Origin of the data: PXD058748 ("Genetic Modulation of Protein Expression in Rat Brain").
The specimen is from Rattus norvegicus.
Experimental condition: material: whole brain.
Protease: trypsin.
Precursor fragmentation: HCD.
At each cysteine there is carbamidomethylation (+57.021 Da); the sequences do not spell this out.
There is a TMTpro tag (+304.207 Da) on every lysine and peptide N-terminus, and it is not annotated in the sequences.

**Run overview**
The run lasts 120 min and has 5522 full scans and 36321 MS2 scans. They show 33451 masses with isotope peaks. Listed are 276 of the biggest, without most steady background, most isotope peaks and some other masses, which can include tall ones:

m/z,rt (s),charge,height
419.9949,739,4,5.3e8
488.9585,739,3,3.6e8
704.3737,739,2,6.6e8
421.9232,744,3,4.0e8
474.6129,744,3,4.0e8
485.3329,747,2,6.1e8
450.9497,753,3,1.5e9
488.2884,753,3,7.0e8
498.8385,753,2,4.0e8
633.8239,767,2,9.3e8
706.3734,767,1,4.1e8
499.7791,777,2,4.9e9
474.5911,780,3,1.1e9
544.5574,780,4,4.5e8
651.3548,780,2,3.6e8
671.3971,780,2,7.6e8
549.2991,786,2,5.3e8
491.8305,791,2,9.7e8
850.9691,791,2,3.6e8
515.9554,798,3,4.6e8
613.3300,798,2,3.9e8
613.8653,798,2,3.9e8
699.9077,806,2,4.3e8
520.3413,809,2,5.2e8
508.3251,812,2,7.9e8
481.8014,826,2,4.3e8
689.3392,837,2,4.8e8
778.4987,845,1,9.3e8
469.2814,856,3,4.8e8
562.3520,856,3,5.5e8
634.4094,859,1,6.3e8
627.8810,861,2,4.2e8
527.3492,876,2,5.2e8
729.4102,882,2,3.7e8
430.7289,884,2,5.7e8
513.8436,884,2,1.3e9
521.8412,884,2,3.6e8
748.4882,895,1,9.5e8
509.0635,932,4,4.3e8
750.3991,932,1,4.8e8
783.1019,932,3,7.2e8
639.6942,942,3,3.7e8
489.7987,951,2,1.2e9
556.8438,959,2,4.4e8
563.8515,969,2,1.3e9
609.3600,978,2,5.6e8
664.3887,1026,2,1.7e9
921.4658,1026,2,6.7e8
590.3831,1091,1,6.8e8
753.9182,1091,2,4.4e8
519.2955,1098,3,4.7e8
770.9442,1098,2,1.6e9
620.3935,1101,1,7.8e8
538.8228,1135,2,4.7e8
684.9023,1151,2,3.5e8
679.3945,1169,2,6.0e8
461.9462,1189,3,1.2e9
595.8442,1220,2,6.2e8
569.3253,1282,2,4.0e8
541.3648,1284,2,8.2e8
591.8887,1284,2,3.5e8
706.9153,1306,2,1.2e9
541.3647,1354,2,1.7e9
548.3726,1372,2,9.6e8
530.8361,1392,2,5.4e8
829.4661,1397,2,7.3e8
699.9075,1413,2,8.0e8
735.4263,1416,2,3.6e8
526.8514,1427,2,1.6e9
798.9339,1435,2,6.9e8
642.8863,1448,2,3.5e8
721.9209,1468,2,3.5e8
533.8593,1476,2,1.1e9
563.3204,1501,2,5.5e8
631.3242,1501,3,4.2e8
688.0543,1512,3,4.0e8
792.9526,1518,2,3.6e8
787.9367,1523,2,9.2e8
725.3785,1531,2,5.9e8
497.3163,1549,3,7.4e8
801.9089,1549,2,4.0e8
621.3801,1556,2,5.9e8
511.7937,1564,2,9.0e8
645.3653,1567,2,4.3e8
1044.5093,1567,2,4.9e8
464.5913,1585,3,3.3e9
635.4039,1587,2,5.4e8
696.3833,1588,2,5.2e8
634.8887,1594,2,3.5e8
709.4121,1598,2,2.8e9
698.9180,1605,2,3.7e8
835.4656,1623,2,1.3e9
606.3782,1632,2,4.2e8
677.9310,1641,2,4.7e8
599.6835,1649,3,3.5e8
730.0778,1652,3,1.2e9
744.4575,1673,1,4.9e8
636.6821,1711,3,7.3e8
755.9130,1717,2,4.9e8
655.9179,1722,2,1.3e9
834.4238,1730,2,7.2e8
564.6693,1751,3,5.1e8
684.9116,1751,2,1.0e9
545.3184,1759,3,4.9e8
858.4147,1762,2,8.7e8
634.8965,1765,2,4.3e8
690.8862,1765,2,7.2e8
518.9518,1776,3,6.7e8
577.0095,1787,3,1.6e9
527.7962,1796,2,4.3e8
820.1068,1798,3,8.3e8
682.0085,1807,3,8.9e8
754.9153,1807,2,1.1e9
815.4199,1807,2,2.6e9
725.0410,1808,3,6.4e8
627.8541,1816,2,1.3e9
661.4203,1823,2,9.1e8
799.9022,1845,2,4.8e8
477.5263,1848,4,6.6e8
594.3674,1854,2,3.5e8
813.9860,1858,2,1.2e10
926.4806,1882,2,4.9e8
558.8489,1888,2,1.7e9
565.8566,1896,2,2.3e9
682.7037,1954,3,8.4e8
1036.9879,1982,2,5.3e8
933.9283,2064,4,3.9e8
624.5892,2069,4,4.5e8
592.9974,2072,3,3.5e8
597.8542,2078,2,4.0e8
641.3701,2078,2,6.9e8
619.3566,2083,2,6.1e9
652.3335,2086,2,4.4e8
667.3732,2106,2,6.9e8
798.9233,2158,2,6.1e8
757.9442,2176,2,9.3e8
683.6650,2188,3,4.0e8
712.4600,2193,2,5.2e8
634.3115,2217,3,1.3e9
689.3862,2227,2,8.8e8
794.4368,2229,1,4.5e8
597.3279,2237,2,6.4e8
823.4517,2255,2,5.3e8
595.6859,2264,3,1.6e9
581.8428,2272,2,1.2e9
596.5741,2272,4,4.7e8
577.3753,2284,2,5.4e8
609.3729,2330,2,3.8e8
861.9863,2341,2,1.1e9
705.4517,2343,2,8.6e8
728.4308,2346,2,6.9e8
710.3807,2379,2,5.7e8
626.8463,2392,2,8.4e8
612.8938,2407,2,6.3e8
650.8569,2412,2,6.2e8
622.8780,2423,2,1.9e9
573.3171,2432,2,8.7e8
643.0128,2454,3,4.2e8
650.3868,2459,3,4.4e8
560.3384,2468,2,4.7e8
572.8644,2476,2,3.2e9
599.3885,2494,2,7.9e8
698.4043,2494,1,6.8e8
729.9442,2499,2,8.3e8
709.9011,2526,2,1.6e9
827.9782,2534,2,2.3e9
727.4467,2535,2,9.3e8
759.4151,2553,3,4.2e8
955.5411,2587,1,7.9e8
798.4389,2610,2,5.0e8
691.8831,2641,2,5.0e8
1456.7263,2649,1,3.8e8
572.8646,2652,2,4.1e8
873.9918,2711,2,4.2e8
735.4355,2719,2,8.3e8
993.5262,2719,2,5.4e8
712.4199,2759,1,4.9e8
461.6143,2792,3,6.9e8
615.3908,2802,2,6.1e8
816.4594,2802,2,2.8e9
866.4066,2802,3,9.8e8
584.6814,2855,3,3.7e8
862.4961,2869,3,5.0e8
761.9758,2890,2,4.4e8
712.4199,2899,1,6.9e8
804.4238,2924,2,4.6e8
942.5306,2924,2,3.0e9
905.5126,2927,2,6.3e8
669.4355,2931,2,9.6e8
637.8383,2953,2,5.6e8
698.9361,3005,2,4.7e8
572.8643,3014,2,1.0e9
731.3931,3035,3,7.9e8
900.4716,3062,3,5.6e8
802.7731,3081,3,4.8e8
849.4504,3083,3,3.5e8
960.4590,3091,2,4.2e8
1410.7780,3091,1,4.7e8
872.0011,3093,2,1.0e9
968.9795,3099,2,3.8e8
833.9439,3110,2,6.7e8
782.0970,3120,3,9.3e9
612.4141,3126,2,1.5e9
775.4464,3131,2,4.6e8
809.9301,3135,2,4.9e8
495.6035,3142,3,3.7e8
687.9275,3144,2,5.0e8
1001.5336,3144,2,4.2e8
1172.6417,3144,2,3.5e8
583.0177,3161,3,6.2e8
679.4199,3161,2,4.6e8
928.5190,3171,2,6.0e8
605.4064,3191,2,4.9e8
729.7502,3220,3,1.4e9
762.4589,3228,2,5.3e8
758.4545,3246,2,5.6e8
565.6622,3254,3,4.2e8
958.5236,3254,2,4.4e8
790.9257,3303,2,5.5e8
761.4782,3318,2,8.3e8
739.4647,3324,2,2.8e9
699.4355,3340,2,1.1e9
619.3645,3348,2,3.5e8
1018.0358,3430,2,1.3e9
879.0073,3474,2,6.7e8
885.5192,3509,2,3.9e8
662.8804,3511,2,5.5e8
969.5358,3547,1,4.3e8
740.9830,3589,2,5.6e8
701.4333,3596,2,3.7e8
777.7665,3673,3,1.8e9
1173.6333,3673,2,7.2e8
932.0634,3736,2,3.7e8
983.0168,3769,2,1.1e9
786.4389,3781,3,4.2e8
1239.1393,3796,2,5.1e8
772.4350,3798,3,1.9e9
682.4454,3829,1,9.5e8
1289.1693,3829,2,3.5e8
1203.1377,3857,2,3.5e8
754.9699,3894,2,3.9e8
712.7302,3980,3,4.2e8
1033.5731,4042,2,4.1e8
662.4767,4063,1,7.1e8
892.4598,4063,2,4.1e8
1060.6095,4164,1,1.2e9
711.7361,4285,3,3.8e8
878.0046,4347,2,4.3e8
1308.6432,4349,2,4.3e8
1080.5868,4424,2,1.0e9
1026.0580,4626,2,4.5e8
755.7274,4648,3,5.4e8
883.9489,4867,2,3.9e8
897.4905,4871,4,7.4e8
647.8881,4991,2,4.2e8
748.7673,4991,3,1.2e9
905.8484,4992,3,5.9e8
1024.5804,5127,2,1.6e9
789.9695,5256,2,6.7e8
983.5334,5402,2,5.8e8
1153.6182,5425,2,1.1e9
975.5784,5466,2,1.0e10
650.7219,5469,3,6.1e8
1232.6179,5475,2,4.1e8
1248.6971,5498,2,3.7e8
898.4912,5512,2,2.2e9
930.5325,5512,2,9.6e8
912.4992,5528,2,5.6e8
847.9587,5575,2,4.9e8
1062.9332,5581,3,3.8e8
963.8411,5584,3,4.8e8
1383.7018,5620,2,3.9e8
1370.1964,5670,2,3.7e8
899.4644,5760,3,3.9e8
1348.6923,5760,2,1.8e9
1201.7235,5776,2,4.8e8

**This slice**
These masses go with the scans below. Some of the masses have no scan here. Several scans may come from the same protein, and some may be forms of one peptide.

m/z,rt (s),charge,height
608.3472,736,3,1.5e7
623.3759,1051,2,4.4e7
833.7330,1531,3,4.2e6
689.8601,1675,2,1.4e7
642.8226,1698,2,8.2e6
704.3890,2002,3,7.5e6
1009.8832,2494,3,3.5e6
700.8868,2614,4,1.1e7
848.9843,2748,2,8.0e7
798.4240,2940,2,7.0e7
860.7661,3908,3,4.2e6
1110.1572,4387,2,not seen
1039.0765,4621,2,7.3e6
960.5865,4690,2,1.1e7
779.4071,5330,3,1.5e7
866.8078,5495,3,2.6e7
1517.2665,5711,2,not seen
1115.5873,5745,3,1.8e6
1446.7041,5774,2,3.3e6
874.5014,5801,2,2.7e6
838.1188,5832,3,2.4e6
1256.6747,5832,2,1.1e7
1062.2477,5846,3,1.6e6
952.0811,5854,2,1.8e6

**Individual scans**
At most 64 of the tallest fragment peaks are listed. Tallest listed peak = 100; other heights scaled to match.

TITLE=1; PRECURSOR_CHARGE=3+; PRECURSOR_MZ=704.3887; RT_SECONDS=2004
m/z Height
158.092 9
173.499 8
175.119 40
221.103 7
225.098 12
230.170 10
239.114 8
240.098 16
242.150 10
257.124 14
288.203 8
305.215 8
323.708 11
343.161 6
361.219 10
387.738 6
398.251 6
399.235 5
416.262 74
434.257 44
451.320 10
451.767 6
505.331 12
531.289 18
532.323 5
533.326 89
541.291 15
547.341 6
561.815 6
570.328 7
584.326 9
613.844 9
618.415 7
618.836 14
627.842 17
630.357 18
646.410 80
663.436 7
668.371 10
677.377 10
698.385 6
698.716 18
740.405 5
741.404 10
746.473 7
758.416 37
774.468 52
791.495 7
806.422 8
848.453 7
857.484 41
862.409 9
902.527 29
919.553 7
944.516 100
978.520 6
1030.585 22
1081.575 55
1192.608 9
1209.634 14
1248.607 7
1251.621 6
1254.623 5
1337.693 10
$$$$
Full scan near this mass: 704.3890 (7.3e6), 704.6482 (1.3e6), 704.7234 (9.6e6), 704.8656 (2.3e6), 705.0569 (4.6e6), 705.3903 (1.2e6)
Top hit: EVLQQQHSVQVDQLR - very strong, 99%
Protein: NF-kappa-B essential modulator (Ikbkg, Q6TMG5)
Labelled peaks: 175.119: y1 +R; 288.203: y2 +L; 416.262: y3 +Q; 531.289: y4 +D; 630.357: y5 +V; 758.416: y6 +Q; 857.484: y7 +V; 944.516: y8 +S; 1081.575: y9 +H; 541.291: y9++; 1209.634: y10 +Q; 1337.693: y11 +Q; 434.257: b1 +E; 533.326: b2 +V; 646.410: b3 +L; 774.468: b4 +Q; 902.527: b5 +Q; 1030.585: b6 +Q; 584.326: b7++ +H; 627.842: b8++ +S; 677.377: b9++ +V; 741.404: b10++ +Q; 848.453: b12++ +VD; 158.092: y1-NH3; 398.251: y3-H2O; 399.235: y3-NH3; 740.405: y6-H2O; 1192.608: y10-NH3; 618.836: b8-H2O++; 668.371: b9-H2O++; 505.331: a2; 618.415: a3; 746.473: a4; 698.385: p-H2O+++; 698.716: p-NH3+++; 225.098: internal HS; 242.150: internal LQ; 257.124: internal QQ; 343.161: internal QVD; 305.215: whole tag

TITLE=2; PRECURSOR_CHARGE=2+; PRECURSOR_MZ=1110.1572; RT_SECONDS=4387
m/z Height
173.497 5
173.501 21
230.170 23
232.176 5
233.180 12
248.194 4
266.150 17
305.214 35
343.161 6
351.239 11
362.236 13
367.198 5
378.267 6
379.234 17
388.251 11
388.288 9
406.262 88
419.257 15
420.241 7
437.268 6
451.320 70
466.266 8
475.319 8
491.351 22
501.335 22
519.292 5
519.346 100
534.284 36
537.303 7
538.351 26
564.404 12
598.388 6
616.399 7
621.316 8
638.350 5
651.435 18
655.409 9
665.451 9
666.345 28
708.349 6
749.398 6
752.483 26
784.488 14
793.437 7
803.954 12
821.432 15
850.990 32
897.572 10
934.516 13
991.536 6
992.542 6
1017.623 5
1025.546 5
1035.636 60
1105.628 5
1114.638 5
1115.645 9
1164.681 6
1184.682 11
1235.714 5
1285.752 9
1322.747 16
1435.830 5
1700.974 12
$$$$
Top hit: TLPPAISAEPSVTLSK - very strong, 99%
Protein: Protein LYRIC (Mtdh, Q9Z1W6)
Labelled peaks: 451.320: y1 +K; 538.351: y2 +S; 651.435: y3 +L; 752.483: y4 +T; 1035.636: y7 +PSV; 1164.681: y8 +E; 1235.714: y9 +A; 1322.747: y10 +S; 1435.830: y11 +I; 1700.974: y14 +PPA; 850.990: y14++; 406.262: b1 +T; 519.346: b2 +L; 616.399: b3 +P; 784.488: b5 +PA; 897.572: b6 +I; 1184.682: b9 +SAE; 1017.623: y7-H2O; 501.335: b2-H2O; 598.388: b3-H2O; 378.267: a1; 491.351: a2; 266.150: internal PPA; 379.234: internal LPPA; 466.266: internal PPAIS; 537.303: internal PPAISA; 305.214: whole tag

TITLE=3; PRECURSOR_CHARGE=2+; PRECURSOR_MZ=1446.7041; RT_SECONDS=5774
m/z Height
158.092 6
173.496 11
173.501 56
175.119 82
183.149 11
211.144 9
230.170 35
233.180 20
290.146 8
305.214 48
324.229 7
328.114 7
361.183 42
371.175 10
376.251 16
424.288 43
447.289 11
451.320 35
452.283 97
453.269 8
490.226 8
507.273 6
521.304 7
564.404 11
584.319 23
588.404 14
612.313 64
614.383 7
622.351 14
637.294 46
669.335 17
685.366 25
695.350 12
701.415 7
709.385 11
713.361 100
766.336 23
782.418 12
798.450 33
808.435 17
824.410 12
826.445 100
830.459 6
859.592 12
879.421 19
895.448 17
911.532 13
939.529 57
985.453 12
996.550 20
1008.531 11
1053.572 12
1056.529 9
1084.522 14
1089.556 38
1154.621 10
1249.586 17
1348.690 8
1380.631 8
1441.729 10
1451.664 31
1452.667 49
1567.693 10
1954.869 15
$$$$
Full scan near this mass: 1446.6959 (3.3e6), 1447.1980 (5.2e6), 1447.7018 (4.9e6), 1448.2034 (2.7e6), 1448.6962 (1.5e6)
Top hit: FCTLLGGTTADAMCPILEFEADR - very strong, 99%
Protein: ATPase H+ transporting V0 subunit D1 (Atp6v0d1, F7FFW7)
Labelled peaks: 175.119: y1 +R; 290.146: y2 +D; 361.183: y3 +A; 490.226: y4 +E; 637.294: y5 +F; 766.336: y6 +E; 879.421: y7 +L; 1089.556: y9 +PI; 1249.586: y10 +C; 1380.631: y11 +M; 1451.664: y12 +A; 452.283: b1 +F; 612.313: b2 +C; 713.361: b3 +T; 826.445: b4 +L; 939.529: b5 +L; 996.550: b6 +G; 1053.572: b7 +G; 1154.621: b8 +T; 1441.729: b11 +TAD; 158.092: y1-NH3; 695.350: b3-H2O; 808.435: b4-H2O; 424.288: a1; 584.319: a2; 685.366: a3; 798.450: a4; 911.532: a5; 183.149: internal PI-CO; 211.144: internal PI; 324.229: internal PIL; 371.175: internal CPI; 453.269: internal PILE; 305.214: whole tag; 1452.667: y12 isotope

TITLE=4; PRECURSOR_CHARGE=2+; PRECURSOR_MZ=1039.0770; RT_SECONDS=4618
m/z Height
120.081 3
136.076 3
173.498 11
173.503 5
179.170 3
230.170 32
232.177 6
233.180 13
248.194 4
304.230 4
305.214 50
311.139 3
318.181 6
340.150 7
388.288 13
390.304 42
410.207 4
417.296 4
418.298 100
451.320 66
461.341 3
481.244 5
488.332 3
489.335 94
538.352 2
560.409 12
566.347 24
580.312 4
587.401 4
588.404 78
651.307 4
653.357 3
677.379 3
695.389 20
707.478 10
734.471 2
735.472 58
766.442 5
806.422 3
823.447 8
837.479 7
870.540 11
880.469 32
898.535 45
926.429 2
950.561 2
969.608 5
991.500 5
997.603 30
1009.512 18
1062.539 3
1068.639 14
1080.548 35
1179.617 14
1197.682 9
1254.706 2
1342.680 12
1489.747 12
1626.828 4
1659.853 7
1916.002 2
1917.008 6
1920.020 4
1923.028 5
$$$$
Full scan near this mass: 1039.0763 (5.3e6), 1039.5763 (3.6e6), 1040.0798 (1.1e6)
Top hit: IAVFYVAEGQEDK - very strong, 99%
Protein: Ral GTPase-activating protein subunit alpha-1 (Ralgapa1, O55007)
Labelled peaks: 451.320: y1 +K; 566.347: y2 +D; 695.389: y3 +E; 823.447: y4 +Q; 880.469: y5 +G; 1009.512: y6 +E; 1080.548: y7 +A; 1179.617: y8 +V; 1342.680: y9 +Y; 1489.747: y10 +F; 1659.853: y12 +AV; 418.298: b1 +I; 489.335: b2 +A; 588.404: b3 +V; 735.472: b4 +F; 898.535: b5 +Y; 997.603: b6 +V; 1068.639: b7 +A; 1197.682: b8 +E; 1254.706: b9 +G; 1626.828: b12 +QED; 677.379: y3-H2O; 806.422: y4-NH3; 991.500: y6-H2O; 1062.539: y7-H2O; 390.304: a1; 461.341: a2; 560.409: a3; 707.478: a4; 870.540: a5; 969.608: a6; 311.139: internal FY; 318.181: internal AVF; 410.207: internal VFY; 481.244: internal AVFY; 120.081: imm. F; 136.076: imm. Y; 305.214: whole tag

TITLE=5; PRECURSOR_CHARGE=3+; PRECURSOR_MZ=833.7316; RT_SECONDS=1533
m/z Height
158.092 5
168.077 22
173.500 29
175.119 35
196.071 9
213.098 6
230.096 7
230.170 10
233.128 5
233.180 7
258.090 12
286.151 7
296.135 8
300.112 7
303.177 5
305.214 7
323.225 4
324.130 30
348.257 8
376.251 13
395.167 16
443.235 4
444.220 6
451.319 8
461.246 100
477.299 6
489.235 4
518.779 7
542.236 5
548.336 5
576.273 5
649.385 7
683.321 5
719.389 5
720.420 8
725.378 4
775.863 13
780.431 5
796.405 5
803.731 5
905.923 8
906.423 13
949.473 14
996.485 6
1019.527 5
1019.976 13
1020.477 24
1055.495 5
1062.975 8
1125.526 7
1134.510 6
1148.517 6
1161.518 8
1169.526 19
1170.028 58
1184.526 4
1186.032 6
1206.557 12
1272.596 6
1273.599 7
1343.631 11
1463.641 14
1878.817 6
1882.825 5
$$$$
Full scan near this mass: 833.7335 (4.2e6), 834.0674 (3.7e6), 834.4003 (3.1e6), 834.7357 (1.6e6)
Top hit: ATATACRPCPCPYIDASQR - very strong, 99%
Protein: Heparan sulfate proteoglycan 2 (Hspg2, F1LTJ5)
Labelled peaks: 175.119: y1 +R; 303.177: y2 +Q; 461.246: y4 +AS; 576.273: y5 +D; 949.473: y8 +PYI; 1206.557: y10 +PC; 1463.641: y12 +PC; 376.251: b1 +A; 477.299: b2 +T; 548.336: b3 +A; 649.385: b4 +T; 720.420: b5 +A; 518.779: b7++ +CR; 775.863: b11++; 905.923: b13++ +PY; 1019.976: b15++ +ID; 1055.495: b16++ +A; 158.092: y1-NH3; 286.151: y2-NH3; 443.235: y4-H2O; 444.220: y4-NH3; 1019.527: b7-NH3; 348.257: a1; 230.096: internal PC-CO; 258.090: internal PC; 489.235: internal PYID; 305.214: whole tag; 906.423: b13++ isotope; 1020.477: b15++ isotope

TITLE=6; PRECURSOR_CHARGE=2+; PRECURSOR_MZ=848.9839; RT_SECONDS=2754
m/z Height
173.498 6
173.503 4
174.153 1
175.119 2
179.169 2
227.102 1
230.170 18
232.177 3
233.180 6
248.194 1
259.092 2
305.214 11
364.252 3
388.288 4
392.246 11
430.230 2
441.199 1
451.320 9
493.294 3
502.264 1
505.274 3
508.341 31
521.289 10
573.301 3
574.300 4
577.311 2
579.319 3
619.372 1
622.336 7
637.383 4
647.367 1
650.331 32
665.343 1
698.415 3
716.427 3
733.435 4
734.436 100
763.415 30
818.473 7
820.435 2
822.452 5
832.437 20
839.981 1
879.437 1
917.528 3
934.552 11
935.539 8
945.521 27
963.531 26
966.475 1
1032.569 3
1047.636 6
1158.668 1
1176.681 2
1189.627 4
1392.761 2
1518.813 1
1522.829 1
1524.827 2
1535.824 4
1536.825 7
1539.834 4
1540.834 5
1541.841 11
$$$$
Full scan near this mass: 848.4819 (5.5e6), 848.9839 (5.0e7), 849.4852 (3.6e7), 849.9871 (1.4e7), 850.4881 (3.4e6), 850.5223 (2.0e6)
Top hit: SEELSLPEGK - very strong, 99%
Protein: Unconventional myosin-XVIIIa (Myo18a, D3ZFD0)
Labelled peaks: 451.320: y1 +K; 508.341: y2 +G; 637.383: y3 +E; 734.436: y4 +P; 934.552: y6 +SL; 1047.636: y7 +L; 1176.681: y8 +E; 392.246: b1 +S; 521.289: b2 +E; 650.331: b3 +E; 763.415: b4 +L; 963.531: b6 +SL; 1189.627: b8 +PE; 619.372: y3-H2O; 716.427: y4-H2O; 917.528: y6-NH3; 1158.668: y8-H2O; 832.437: b5-H2O; 945.521: b6-H2O; 364.252: a1; 493.294: a2; 622.336: a3; 935.539: a6; 839.981: p-H2O++; 227.102: internal PE; 259.092: internal EE; 305.214: whole tag

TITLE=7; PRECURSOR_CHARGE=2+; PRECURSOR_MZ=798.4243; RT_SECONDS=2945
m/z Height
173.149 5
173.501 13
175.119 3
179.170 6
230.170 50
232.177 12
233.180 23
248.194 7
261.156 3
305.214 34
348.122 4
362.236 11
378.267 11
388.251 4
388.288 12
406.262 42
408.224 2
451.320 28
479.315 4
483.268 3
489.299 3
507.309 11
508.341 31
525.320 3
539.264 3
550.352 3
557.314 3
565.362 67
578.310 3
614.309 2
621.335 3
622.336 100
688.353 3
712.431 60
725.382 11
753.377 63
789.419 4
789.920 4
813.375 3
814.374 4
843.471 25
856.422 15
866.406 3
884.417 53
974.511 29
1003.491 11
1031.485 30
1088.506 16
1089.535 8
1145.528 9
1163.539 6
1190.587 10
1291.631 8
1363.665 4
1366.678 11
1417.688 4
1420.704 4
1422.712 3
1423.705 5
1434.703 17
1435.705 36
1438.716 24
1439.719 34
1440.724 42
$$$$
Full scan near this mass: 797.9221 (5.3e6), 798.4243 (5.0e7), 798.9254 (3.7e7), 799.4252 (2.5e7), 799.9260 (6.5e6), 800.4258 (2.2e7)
Top hit: TTDMMFGGK - very strong, 99%
Protein: Adenosylhomocysteinase-like 2 (Ahcyl2, A0A8I6ABA9)
Labelled peaks: 451.320: y1 +K; 508.341: y2 +G; 565.362: y3 +G; 712.431: y4 +F; 843.471: y5 +M; 974.511: y6 +M; 1089.535: y7 +D; 1190.587: y8 +T; 406.262: b1 +T; 507.309: b2 +T; 622.336: b3 +D; 753.377: b4 +M; 884.417: b5 +M; 1031.485: b6 +F; 1088.506: b7 +G; 1145.528: b8 +G; 489.299: b2-H2O; 866.406: b5-H2O; 378.267: a1; 479.315: a2; 725.382: a4; 856.422: a5; 1003.491: a6; 789.419: p-H2O++; 348.122: internal TDM; 305.214: whole tag; 789.920: p-H2O++ isotope

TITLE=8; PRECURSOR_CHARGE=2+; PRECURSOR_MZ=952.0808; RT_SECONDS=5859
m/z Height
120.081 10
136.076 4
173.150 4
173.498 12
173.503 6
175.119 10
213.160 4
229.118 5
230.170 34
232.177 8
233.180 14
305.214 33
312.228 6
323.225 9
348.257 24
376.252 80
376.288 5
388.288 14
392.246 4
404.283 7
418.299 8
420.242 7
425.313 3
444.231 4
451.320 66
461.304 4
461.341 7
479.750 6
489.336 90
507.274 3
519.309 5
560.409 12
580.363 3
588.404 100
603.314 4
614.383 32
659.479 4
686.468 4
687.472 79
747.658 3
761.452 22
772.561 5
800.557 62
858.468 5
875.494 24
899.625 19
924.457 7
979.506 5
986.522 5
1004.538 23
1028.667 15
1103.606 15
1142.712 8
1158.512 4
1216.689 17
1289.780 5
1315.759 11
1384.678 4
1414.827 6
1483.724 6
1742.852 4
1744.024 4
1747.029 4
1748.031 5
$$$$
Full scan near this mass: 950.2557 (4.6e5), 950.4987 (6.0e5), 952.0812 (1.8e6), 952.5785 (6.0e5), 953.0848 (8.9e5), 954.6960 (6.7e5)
Top hit: ALVVLVENFYK - very strong, 99%
Protein: Protein S100-A16 (S100a16, A6J6N9)
Labelled peaks: 451.320: y1 +K; 614.383: y2 +Y; 761.452: y3 +F; 875.494: y4 +N; 1004.538: y5 +E; 1103.606: y6 +V; 1216.689: y7 +L; 1315.759: y8 +V; 1414.827: y9 +V; 376.252: b1 +A; 489.336: b2 +L; 588.404: b3 +V; 687.472: b4 +V; 800.557: b5 +L; 899.625: b6 +V; 1028.667: b7 +E; 1142.712: b8 +N; 1289.780: b9 +F; 858.468: y4-NH3; 986.522: y5-H2O; 348.257: a1; 461.341: a2; 560.409: a3; 659.479: a4; 772.561: a5; 213.160: internal LV; 229.118: internal VE; 312.228: internal LVV; 425.313: internal LVVL; 120.081: imm. F; 136.076: imm. Y; 305.214: whole tag

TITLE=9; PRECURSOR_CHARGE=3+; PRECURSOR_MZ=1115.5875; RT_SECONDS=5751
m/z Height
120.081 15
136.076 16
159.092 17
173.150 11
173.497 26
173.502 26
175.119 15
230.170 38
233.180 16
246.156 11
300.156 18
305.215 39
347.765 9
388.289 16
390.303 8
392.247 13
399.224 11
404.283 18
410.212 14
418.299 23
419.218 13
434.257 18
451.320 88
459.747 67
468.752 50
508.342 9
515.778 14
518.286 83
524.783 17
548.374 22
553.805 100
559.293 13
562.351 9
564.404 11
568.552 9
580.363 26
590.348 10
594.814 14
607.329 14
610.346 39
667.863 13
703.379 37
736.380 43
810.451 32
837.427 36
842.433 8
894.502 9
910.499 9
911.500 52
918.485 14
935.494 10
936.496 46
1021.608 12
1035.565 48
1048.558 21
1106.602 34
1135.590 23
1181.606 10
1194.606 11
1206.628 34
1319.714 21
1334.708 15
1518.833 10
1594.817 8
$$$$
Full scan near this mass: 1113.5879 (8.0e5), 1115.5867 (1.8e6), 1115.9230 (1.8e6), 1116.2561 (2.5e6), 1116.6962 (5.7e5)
Top hit: STQDTVVALDALSAYWIASHTTEEK - very strong, 99%
Protein: a variant or close relative of Complement C4 (C4, P08649)
Labelled peaks: 451.320: y1 +K; 580.363: y2 +E; 810.451: y4 +TE; 911.500: y5 +T; 1048.558: y6 +H; 524.783: y6++; 1135.590: y7 +S; 1206.628: y8 +A; 1319.714: y9 +I; 392.247: b1 +S; 736.380: b4 +TQD; 837.427: b5 +T; 936.496: b6 +V; 1035.565: b7 +V; 1106.602: b8 +A; 1334.708: b10 +LD; 1518.833: b12 +AL; 562.351: y2-H2O; 515.778: y6-H2O++; 559.293: y7-H2O++; 594.814: y8-H2O++; 918.485: b6-H2O; 300.156: internal ALD; 399.224: internal VALD; 136.076: imm. Y; 159.092: imm. W; 305.215: whole tag

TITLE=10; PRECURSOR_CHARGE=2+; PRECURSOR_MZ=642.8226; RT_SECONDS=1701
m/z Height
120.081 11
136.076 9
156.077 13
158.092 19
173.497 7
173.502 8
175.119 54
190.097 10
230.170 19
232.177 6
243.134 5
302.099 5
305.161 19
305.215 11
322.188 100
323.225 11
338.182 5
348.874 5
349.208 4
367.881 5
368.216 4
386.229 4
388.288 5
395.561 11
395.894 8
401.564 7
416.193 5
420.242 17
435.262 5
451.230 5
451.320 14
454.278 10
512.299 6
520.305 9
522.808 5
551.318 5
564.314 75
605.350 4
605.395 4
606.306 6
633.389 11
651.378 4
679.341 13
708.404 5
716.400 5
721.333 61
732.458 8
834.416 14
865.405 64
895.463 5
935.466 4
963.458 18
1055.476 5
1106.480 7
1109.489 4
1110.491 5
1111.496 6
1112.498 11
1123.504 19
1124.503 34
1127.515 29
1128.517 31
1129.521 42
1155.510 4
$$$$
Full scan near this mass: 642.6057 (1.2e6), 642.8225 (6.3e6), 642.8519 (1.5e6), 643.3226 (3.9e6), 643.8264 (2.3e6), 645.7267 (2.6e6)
Top hit: DGEDIEFR - very strong, 99%
Protein: Sine oculis-binding protein homolog (Sobp, A7XYI6)
Labelled peaks: 175.119: y1 +R; 322.188: y2 +F; 451.230: y3 +E; 564.314: y4 +I; 679.341: y5 +D; 865.405: y7 +GE; 420.242: b1 +D; 606.306: b3 +GE; 721.333: b4 +D; 834.416: b5 +I; 963.458: b6 +E; 158.092: y1-NH3; 305.161: y2-NH3; 935.466: a6; 243.134: internal IE; 302.099: internal GED; 120.081: imm. F; 305.215: whole tag

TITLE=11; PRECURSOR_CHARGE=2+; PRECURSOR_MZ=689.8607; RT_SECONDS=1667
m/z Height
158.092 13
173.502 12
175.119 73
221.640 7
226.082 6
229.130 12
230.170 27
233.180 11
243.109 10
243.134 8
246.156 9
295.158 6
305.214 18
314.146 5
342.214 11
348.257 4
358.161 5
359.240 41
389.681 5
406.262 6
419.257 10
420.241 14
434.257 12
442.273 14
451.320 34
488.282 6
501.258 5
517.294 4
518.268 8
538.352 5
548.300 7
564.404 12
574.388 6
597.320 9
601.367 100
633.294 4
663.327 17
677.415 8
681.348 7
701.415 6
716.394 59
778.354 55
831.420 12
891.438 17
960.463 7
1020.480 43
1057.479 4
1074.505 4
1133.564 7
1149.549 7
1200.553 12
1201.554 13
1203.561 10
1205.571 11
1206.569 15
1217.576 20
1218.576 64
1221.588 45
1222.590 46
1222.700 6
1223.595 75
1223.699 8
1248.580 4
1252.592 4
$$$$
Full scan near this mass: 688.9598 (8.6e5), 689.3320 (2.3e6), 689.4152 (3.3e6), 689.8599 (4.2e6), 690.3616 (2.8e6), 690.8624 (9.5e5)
Top hit: NEDDLELAR - very strong, 99%
Protein: Dishevelled associated activator of morphogenesis 2 (Daam2, A0A0G2K988)
Labelled peaks: 175.119: y1 +R; 246.156: y2 +A; 359.240: y3 +L; 488.282: y4 +E; 601.367: y5 +L; 716.394: y6 +D; 831.420: y7 +D; 960.463: y8 +E; 419.257: b1 +N; 548.300: b2 +E; 663.327: b3 +D; 778.354: b4 +D; 891.438: b5 +L; 1020.480: b6 +E; 1133.564: b7 +L; 158.092: y1-NH3; 229.130: y2-NH3; 342.214: y3-NH3; 681.348: p-NH3++; 243.134: internal LE; 358.161: internal DLE; 305.214: whole tag

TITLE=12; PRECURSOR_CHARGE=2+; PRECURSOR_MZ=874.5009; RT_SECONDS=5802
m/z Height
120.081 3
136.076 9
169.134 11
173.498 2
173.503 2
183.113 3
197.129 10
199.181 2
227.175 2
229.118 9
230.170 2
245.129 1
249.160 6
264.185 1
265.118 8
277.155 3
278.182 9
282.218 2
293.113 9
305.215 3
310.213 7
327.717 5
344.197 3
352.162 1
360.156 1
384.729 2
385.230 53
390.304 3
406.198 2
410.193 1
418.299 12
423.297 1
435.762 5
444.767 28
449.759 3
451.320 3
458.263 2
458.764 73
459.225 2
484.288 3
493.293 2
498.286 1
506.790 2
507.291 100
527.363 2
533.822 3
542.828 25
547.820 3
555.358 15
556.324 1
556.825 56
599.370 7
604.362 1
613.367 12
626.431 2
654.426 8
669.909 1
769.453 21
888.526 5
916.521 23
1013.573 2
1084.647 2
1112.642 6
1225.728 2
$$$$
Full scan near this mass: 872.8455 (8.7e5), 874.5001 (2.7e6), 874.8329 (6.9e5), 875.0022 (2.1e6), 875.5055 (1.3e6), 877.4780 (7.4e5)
Top hit: IHVDFPVILYEV - very strong, 99%
Protein: Tumor suppressor 2, mitochondrial calcium regulator (Tusc2, D3Z8Q5)
Labelled peaks: 410.193: y3 +YEV; 418.299: b1 +I; 555.358: b2 +H; 654.426: b3 +V; 769.453: b4 +D; 916.521: b5 +F; 1013.573: b6 +P; 507.291: b6++; 1112.642: b7 +V; 556.825: b7++; 1225.728: b8 +I; 613.367: b8++; 669.909: b9++ +L; 229.118: y2-H2O; 498.286: b6-H2O++; 547.820: b7-H2O++; 604.362: b8-H2O++; 390.304: a1; 527.363: a2; 626.431: a3; 888.526: a5; 1084.647: a7; 169.134: internal PV-CO; 197.129: internal PV; 199.181: internal IL-CO; 227.175: internal IL; 245.129: internal FP; 249.160: internal LY-CO; 265.118: internal YE-CO; 277.155: internal LY; 293.113: internal YE; 310.213: internal PVI; 344.197: internal FPV; 352.162: internal HVD; 360.156: internal DFP; 406.198: internal LYE; 423.297: internal PVIL; 459.225: internal VDFP; 120.081: imm. F; 136.076: imm. Y; 305.215: whole tag

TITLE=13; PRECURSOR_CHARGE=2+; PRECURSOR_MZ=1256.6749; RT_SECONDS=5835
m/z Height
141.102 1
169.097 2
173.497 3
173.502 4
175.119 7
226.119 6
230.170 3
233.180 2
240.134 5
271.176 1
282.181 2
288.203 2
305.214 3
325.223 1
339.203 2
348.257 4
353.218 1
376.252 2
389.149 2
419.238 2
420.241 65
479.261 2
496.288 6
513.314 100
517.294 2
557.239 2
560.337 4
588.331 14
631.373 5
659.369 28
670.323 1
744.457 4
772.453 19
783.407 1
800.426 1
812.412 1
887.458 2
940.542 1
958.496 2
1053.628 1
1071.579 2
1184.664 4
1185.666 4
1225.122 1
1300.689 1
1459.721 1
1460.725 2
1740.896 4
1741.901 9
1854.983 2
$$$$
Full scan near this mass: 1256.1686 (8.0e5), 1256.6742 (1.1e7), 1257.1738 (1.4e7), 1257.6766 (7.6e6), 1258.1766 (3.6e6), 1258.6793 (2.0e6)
Top hit: DPAALPALCDLLASATDPQIR - very strong, 99%
Protein: Importin 4 (Predicted), isoform CRA_b (Ipo4, A6KH24)
Labelled peaks: 175.119: y1 +R; 288.203: y2 +I; 513.314: y4 +PQ; 800.426: y7 +ATD; 887.458: y8 +S; 958.496: y9 +A; 1071.579: y10 +L; 1184.664: y11 +L; 1459.721: y13 +CD; 1740.896: y16 +PAL; 420.241: b1 +D; 517.294: b2 +P; 588.331: b3 +A; 659.369: b4 +A; 772.453: b5 +L; 940.542: b7 +PA; 1053.628: b8 +L; 271.176: y2-NH3; 496.288: y4-NH3; 783.407: y7-NH3; 560.337: a3; 631.373: a4; 744.457: a5; 141.102: internal PA-CO; 169.097: internal PA; 226.119: internal PQ; 240.134: internal PAA; 282.181: internal ALP; 339.203: internal PQI; 353.218: internal PAAL; 389.149: internal LCD; 557.239: internal PALCD; 670.323: internal PALCDL; 305.214: whole tag; 1185.666: y11 isotope

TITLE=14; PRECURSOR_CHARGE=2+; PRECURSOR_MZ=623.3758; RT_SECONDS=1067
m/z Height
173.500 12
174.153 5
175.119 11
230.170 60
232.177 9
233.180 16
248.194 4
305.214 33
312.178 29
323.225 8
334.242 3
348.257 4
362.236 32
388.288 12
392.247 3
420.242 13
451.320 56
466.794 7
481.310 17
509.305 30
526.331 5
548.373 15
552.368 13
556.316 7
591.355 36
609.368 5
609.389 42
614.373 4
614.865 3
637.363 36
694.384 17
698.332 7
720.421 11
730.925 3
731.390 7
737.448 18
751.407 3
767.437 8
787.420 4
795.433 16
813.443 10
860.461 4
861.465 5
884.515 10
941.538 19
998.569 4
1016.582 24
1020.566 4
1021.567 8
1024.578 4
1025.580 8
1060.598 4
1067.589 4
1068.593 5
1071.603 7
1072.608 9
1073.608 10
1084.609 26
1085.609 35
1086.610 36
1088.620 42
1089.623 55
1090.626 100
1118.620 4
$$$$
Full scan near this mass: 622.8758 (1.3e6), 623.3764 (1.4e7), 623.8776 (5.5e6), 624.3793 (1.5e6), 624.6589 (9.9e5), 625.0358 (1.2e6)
Top hit: GFAGGTK - strong, 95%
Protein: Tuftelin-interacting protein 11 (Tfip11, Q5U2Y6)
Labelled peaks: 451.320: y1 +K; 552.368: y2 +T; 609.389: y3 +G; 737.448: y5 +AG; 884.515: y6 +F; 362.236: b1 +G; 509.305: b2 +F; 637.363: b4 +AG; 694.384: b5 +G; 795.433: b6 +T; 720.421: y5-NH3; 334.242: a1; 481.310: a2; 609.368: a4; 767.437: a6; 614.373: p-H2O++; 614.865: p-NH3++; 305.214: whole tag

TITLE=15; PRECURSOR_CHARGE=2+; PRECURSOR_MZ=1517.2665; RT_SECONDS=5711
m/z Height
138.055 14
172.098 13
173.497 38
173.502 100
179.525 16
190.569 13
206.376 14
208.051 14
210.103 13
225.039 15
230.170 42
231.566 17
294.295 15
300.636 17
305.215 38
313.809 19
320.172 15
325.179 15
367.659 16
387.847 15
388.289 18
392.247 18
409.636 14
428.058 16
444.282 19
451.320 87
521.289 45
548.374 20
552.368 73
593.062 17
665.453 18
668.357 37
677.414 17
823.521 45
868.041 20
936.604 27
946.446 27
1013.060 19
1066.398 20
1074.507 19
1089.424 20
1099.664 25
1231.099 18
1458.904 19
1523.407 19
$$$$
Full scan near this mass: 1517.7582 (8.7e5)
Top hit: TDFYDQCNDVGLMAYLGTITK - very strong, 99%
Protein: COP9 signalosome complex subunit 6 (Cops6, A0ABK0L7E1)
Labelled peaks: 451.320: y1 +K; 552.368: y2 +T; 665.453: y3 +I; 823.521: y5 +GT; 936.604: y6 +L; 1099.664: y7 +Y; 521.289: b2 +TD; 668.357: b3 +F; 946.446: b5 +YD; 1074.507: b6 +Q; 305.215: whole tag

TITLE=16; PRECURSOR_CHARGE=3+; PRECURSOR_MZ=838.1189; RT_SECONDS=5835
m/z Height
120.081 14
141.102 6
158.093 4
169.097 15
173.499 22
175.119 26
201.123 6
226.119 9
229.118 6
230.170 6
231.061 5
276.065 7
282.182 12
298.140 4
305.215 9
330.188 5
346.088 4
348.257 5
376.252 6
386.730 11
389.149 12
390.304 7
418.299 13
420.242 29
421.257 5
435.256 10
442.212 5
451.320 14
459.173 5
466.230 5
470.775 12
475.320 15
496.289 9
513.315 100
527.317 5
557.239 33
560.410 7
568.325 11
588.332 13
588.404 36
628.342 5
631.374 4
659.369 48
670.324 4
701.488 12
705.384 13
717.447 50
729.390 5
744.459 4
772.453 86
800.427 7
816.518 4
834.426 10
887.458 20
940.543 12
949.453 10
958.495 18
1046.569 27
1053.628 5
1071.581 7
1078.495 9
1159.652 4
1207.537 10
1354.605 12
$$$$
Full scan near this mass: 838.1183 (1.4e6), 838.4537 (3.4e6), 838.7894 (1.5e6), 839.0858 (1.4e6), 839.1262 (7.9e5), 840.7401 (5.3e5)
The same neutral mass as scan 13, in a different charge state and at about the same time. Recurring here: that scan's b7, b8, y1, y4, y7, y8, y9 and y10.
Top hit: DPAALPALCDLLASATDPQIR - very strong, 99%
Protein: Importin 4 (Predicted), isoform CRA_b (Ipo4, A6KH24)
Labelled peaks: 175.119: y1 +R; 513.315: y4 +PQI; 628.342: y5 +D; 729.390: y6 +T; 800.427: y7 +A; 887.458: y8 +S; 958.495: y9 +A; 1071.581: y10 +L; 420.242: b1 +D; 588.332: b3 +PA; 659.369: b4 +A; 772.453: b5 +L; 940.543: b7 +PA; 1053.628: b8 +L; 158.093: y1-NH3; 496.289: y4-NH3; 631.374: a4; 744.459: a5; 141.102: internal PA-CO; 169.097: internal PA; 201.123: internal DL-CO; 226.119: internal PQ; 229.118: internal DL; 276.065: internal CD; 282.182: internal ALP; 389.149: internal LCD; 442.212: internal PALC; 557.239: internal PALCD; 670.324: internal PALCDL; 305.215: whole tag

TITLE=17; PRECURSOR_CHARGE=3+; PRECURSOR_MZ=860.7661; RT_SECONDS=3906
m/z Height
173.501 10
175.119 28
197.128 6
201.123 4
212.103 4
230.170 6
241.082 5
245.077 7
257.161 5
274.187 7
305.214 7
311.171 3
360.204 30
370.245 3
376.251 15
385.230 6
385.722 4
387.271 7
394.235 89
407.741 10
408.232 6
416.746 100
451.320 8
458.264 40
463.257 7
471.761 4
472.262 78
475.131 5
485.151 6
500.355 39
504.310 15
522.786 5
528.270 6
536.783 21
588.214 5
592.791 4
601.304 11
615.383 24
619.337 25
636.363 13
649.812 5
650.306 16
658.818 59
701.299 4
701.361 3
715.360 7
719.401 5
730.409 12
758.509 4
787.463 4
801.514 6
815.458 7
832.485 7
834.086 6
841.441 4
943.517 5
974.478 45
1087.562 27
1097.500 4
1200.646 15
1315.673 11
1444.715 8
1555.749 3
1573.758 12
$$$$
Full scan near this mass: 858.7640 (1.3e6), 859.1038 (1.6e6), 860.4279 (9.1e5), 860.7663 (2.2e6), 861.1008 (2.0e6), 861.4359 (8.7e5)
Top hit: AQDM(ox)LQEEDLIDEDDILVR - strong, 90%
Protein: Complement C4 (C4, P08649)
Labelled peaks: 175.119: y1 +R; 274.187: y2 +V; 387.271: y3 +L; 500.355: y4 +I; 615.383: y5 +D; 730.409: y6 +D; 974.478: y8 +DE; 1087.562: y9 +I; 1200.646: y10 +L; 1315.673: y11 +D; 1444.715: y12 +E; 1573.758: y13 +E; 376.251: b1 +A; 504.310: b2 +Q; 619.337: b3 +D; 257.161: y2-NH3; 370.245: y3-NH3; 841.441: y7-H2O; 1555.749: y13-H2O; 815.458: b5-CH4SO; 943.517: b6-CH4SO; 475.131: internal DEDD; 305.214: whole tag

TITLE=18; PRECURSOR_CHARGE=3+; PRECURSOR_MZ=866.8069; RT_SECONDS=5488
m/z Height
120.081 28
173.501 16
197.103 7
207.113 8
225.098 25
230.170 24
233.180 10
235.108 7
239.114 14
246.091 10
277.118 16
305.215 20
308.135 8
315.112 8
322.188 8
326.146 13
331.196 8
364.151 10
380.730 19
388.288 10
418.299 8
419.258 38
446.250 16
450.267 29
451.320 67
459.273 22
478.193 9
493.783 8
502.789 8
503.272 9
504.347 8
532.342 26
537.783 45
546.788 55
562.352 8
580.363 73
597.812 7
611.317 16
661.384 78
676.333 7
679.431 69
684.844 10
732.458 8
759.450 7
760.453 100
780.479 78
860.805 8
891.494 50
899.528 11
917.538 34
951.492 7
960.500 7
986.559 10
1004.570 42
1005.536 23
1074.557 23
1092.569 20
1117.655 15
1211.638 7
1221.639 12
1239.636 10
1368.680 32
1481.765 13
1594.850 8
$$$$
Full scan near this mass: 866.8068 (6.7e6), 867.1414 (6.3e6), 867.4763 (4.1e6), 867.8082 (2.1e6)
Top hit: NIEVMNSFELLSHTVEK - very strong, 99%
Protein: COP9 signalosome complex subunit 6 (Cops6, A0ABK0L7E1)
Labelled peaks: 451.320: y1 +K; 580.363: y2 +E; 679.431: y3 +V; 780.479: y4 +T; 917.538: y5 +H; 459.273: y5++; 1004.570: y6 +S; 502.789: y6++; 1117.655: y7 +L; 419.258: b1 +N; 532.342: b2 +I; 661.384: b3 +E; 760.453: b4 +V; 891.494: b5 +M; 1005.536: b6 +N; 1092.569: b7 +S; 1239.636: b8 +F; 1368.680: b9 +E; 1481.765: b10 +L; 1594.850: b11 +L; 960.500: b14++ +SHT; 1074.557: b16++ +VE; 562.352: y2-H2O; 899.528: y5-H2O; 450.267: y5-H2O++; 986.559: y6-H2O; 493.783: y6-H2O++; 951.492: b14-H2O++; 504.347: a2; 732.458: a4; 1211.638: a8; 860.805: p-H2O+++; 197.103: internal SH-CO; 207.113: internal SF-CO; 225.098: internal SH; 235.108: internal SF; 239.114: internal HT; 246.091: internal MN; 277.118: internal FE; 308.135: internal SHT-H2O; 326.146: internal SHT; 364.151: internal SFE; 478.193: internal NSFE; 120.081: imm. F; 305.215: whole tag

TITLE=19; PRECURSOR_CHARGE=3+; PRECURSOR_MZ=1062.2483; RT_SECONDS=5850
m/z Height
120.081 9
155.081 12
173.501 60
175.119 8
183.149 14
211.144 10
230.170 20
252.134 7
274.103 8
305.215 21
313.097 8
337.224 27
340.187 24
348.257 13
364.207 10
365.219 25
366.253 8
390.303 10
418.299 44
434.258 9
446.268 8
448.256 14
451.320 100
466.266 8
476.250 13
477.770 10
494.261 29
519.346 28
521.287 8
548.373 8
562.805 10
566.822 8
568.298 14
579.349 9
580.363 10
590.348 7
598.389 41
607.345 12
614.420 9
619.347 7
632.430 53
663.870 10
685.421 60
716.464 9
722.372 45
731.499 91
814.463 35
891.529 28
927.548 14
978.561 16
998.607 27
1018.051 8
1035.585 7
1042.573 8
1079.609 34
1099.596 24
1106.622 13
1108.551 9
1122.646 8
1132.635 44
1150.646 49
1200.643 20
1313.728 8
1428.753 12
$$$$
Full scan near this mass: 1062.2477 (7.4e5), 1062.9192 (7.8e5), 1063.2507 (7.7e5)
Top hit: LTLVCSTAPGPLELDLTGDLESFK - very strong, 99%
Protein: Rho GDP-dissociation inhibitor 1 (Arhgdia, Q5XI73)
Labelled peaks: 451.320: y1 +K; 598.389: y2 +F; 685.421: y3 +S; 814.463: y4 +E; 927.548: y5 +L; 1042.573: y6 +D; 1099.596: y7 +G; 1200.643: y8 +T; 1313.728: y9 +L; 1428.753: y10 +D; 1018.051: y16++; 418.299: b1 +L; 519.346: b2 +T; 632.430: b3 +L; 731.499: b4 +V; 891.529: b5 +C; 978.561: b6 +S; 1079.609: b7 +T; 1150.646: b8 +A; 614.420: b3-H2O; 1132.635: b8-H2O; 390.303: a1; 1122.646: a8; 155.081: internal PG; 183.149: internal PL-CO; 211.144: internal PL; 252.134: internal PGP; 274.103: internal TGD; 340.187: internal PLE; 365.219: internal PGPL; 494.261: internal PGPLE; 568.298: internal PLELD; 607.345: internal PGPLEL; 120.081: imm. F; 305.215: whole tag

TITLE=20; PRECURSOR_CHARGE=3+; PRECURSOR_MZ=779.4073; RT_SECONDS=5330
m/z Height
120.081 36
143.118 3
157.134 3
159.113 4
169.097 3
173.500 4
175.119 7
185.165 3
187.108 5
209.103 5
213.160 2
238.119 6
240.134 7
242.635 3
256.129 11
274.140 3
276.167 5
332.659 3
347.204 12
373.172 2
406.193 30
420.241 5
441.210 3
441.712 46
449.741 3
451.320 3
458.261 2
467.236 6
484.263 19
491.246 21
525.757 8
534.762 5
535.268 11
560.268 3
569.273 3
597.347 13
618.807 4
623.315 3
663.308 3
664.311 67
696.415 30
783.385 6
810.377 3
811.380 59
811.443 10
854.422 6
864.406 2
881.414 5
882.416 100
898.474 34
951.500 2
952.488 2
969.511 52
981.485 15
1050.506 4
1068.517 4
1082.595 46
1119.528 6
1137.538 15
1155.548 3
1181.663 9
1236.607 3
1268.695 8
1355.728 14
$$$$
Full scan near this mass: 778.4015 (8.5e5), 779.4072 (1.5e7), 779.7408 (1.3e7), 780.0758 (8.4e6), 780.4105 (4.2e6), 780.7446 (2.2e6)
Top hit: DDEFAVSSVLASDVIHATR - very strong, 99%
Protein: Serine/threonine-protein kinase MRCK beta (Cdc42bpb, Q7TT49)
Labelled peaks: 175.119: y1 +R; 276.167: y2 +T; 347.204: y3 +A; 484.263: y4 +H; 242.635: y4++; 597.347: y5 +I; 696.415: y6 +V; 811.443: y7 +D; 898.474: y8 +S; 449.741: y8++; 969.511: y9 +A; 1082.595: y10 +L; 1181.663: y11 +V; 1268.695: y12 +S; 1355.728: y13 +S; 420.241: b1 +D; 535.268: b2 +D; 664.311: b3 +E; 811.380: b4 +F; 882.416: b5 +A; 981.485: b6 +V; 1068.517: b7 +S; 1155.548: b8 +S; 467.236: y4-NH3; 951.500: y9-H2O; 952.488: y9-NH3; 864.406: b5-H2O; 1050.506: b7-H2O; 1137.538: b8-H2O; 1236.607: b9-H2O; 783.385: a4; 854.422: a5; 159.113: internal VS-CO; 169.097: internal VS-H2O; 185.165: internal VL-CO; 187.108: internal VS; 209.103: internal HA; 213.160: internal VL; 256.129: internal VSS-H2O; 274.140: internal VSS; 373.172: internal ASDV; 120.081: imm. F

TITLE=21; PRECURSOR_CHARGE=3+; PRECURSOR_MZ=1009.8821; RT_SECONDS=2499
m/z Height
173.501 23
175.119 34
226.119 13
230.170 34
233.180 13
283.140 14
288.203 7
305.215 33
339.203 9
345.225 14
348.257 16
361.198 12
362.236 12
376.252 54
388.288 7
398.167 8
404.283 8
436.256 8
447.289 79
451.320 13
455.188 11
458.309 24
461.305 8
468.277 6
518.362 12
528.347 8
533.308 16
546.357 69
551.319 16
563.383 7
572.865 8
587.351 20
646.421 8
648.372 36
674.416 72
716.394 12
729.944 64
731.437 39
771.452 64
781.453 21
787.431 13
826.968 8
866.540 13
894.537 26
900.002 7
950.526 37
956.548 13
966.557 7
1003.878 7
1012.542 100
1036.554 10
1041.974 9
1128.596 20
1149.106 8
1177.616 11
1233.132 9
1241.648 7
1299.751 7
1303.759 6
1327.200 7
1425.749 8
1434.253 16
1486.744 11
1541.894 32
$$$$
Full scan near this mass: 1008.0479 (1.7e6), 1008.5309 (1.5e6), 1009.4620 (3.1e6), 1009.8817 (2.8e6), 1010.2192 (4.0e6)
Top hit: AAVQGPQGDTQEPKPQAEELGLR - very strong, 99%
Protein: FYVE, RhoGEF and PH domain containing 2 (Fgd2, A0ABK0LIQ6)
Labelled peaks: 175.119: y1 +R; 288.203: y2 +L; 345.225: y3 +G; 458.309: y4 +L; 587.351: y5 +E; 716.394: y6 +E; 787.431: y7 +A; 1012.542: y9 +PQ; 1541.894: y11 +PK; 771.452: y11++; 900.002: y13++ +QE; 950.526: y14++ +T; 1036.554: y16++ +GD; 1149.106: y18++ +PQ; 1177.616: y19++ +G; 1241.648: y20++ +Q; 376.252: b1 +A; 447.289: b2 +A; 546.357: b3 +V; 674.416: b4 +Q; 731.437: b5 +G; 956.548: b7 +PQ; 1128.596: b9 +GD; 1486.744: b12 +TQE; 826.968: y12-H2O++; 1233.132: y20-NH3++; 528.347: b3-H2O; 348.257: a1; 518.362: a3; 646.421: a4; 1003.878: p-H2O+++; 226.119: internal PQ; 283.140: internal QGP; 398.167: internal PQGD; 305.215: whole tag

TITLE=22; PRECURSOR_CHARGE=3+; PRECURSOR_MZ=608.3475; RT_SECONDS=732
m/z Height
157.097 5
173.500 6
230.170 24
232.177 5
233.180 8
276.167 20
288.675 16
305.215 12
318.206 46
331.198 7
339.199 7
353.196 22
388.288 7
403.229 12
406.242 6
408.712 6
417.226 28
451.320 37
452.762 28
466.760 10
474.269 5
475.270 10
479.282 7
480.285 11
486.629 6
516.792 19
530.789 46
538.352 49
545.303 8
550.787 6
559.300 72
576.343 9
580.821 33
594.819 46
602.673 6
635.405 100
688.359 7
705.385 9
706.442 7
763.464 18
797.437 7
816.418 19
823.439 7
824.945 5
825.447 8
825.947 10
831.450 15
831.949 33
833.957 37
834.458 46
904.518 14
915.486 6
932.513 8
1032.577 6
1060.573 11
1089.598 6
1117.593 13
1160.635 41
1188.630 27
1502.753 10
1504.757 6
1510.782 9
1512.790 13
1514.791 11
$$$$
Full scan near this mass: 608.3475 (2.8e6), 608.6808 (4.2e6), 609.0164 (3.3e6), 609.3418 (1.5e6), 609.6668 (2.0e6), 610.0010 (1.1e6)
Top hit: RDEQVQGAPSK - very strong, 99%
Protein: Neuroendocrine convertase 1 (Pcsk1, P28840)
Labelled peaks: 451.320: y1 +K; 538.352: y2 +S; 635.405: y3 +P; 318.206: y3++; 706.442: y4 +A; 763.464: y5 +G; 576.343: b2 +RD; 288.675: b2++; 705.385: b3 +E; 353.196: b3++; 417.226: b4++ +Q; 932.513: b5 +V; 466.760: b5++; 1060.573: b6 +Q; 530.789: b6++; 1117.593: b7 +G; 559.300: b7++; 1188.630: b8 +A; 594.819: b8++; 688.359: b3-NH3; 816.418: b4-NH3; 408.712: b4-NH3++; 915.486: b5-NH3; 550.787: b7-NH3++; 904.518: a5; 1032.577: a6; 1089.598: a7; 1160.635: a8; 602.673: p-NH3+++; 305.215: whole tag

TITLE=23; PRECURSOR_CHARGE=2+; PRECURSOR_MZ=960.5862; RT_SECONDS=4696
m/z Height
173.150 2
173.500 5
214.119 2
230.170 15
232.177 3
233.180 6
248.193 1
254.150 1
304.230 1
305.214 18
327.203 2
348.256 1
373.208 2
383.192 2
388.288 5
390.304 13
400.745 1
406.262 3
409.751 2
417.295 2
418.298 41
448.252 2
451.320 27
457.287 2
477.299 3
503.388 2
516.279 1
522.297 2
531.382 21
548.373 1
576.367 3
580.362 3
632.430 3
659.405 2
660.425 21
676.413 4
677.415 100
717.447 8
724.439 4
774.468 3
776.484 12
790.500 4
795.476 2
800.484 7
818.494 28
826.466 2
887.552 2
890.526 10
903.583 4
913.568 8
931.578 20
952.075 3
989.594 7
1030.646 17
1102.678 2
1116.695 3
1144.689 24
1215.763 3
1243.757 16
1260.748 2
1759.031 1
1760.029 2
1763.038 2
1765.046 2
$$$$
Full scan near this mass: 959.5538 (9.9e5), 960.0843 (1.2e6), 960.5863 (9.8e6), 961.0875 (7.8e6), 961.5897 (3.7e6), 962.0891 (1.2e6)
Top hit: LLEGTIVNVPEK - very strong, 99%
Protein: ATP-dependent clpX-like chaperone, mitochondrial (Clpx, Q5U2U0)
Labelled peaks: 451.320: y1 +K; 580.362: y2 +E; 677.415: y3 +P; 776.484: y4 +V; 890.526: y5 +N; 989.594: y6 +V; 1102.678: y7 +I; 1260.748: y9 +GT; 418.298: b1 +L; 531.382: b2 +L; 660.425: b3 +E; 717.447: b4 +G; 818.494: b5 +T; 931.578: b6 +I; 1030.646: b7 +V; 1144.689: b8 +N; 1243.757: b9 +V; 659.405: y3-H2O; 800.484: b5-H2O; 913.568: b6-H2O; 390.304: a1; 503.388: a2; 632.430: a3; 790.500: a5; 903.583: a6; 1116.695: a8; 1215.763: a9; 952.075: p-NH3++; 214.119: internal VN; 327.203: internal IVN; 305.214: whole tag

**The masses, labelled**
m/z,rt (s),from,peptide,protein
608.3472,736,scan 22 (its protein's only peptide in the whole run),RDEQVQGAPSK,Pcsk1 (rests on one peptide)
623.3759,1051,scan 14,GFAGGTK,Tfip11
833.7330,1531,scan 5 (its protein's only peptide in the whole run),ATATACRPCPCPYIDASQR,Hspg2 (rests on one peptide)
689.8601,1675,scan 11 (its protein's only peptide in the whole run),NEDDLELAR,Daam2 (rests on one peptide)
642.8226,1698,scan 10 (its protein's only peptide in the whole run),DGEDIEFR,Sobp (rests on one peptide)
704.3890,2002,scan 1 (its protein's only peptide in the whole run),EVLQQQHSVQVDQLR,Ikbkg (rests on one peptide)
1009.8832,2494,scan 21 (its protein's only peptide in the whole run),AAVQGPQGDTQEPKPQAEELGLR,Fgd2 (rests on one peptide)
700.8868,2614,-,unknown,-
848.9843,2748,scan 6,SEELSLPEGK,Myo18a
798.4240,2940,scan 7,TTDMMFGGK,Ahcyl2
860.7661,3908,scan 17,AQDM(ox)LQEEDLIDEDDILVR,C4
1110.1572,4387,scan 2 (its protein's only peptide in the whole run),TLPPAISAEPSVTLSK,Mtdh (rests on one peptide)
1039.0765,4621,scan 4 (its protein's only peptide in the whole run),IAVFYVAEGQEDK,Ralgapa1 (rests on one peptide)
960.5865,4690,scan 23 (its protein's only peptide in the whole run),LLEGTIVNVPEK,Clpx (rests on one peptide)
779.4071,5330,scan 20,DDEFAVSSVLASDVIHATR,Cdc42bpb
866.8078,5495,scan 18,NIEVMNSFELLSHTVEK,Cops6
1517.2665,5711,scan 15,TDFYDQCNDVGLMAYLGTITK,Cops6
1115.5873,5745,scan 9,STQDTVVALDALSAYWIASHTTEEK,a variant or close relative of C4
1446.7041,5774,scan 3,FCTLLGGTTADAMCPILEFEADR,Atp6v0d1
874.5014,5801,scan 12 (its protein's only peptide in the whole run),IHVDFPVILYEV,Tusc2 (rests on one peptide)
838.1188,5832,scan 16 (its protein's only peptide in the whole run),DPAALPALCDLLASATDPQIR,Ipo4 (rests on one peptide)
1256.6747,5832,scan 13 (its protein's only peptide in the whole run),DPAALPALCDLLASATDPQIR,Ipo4 (rests on one peptide)
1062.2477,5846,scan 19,LTLVCSTAPGPLELDLTGDLESFK,Arhgdia
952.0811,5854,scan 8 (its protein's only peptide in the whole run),ALVVLVENFYK,S100a16 (rests on one peptide)

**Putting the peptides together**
- Scans 9 and 17: 2 peptides of Complement C4 (C4, P08649) or of its close relatives.
- Scans 15 and 18: 2 peptides of COP9 signalosome complex subunit 6 (Cops6, A0ABK0L7E1). These scans cover residues 126-142 and 323-343 of its 373 residues.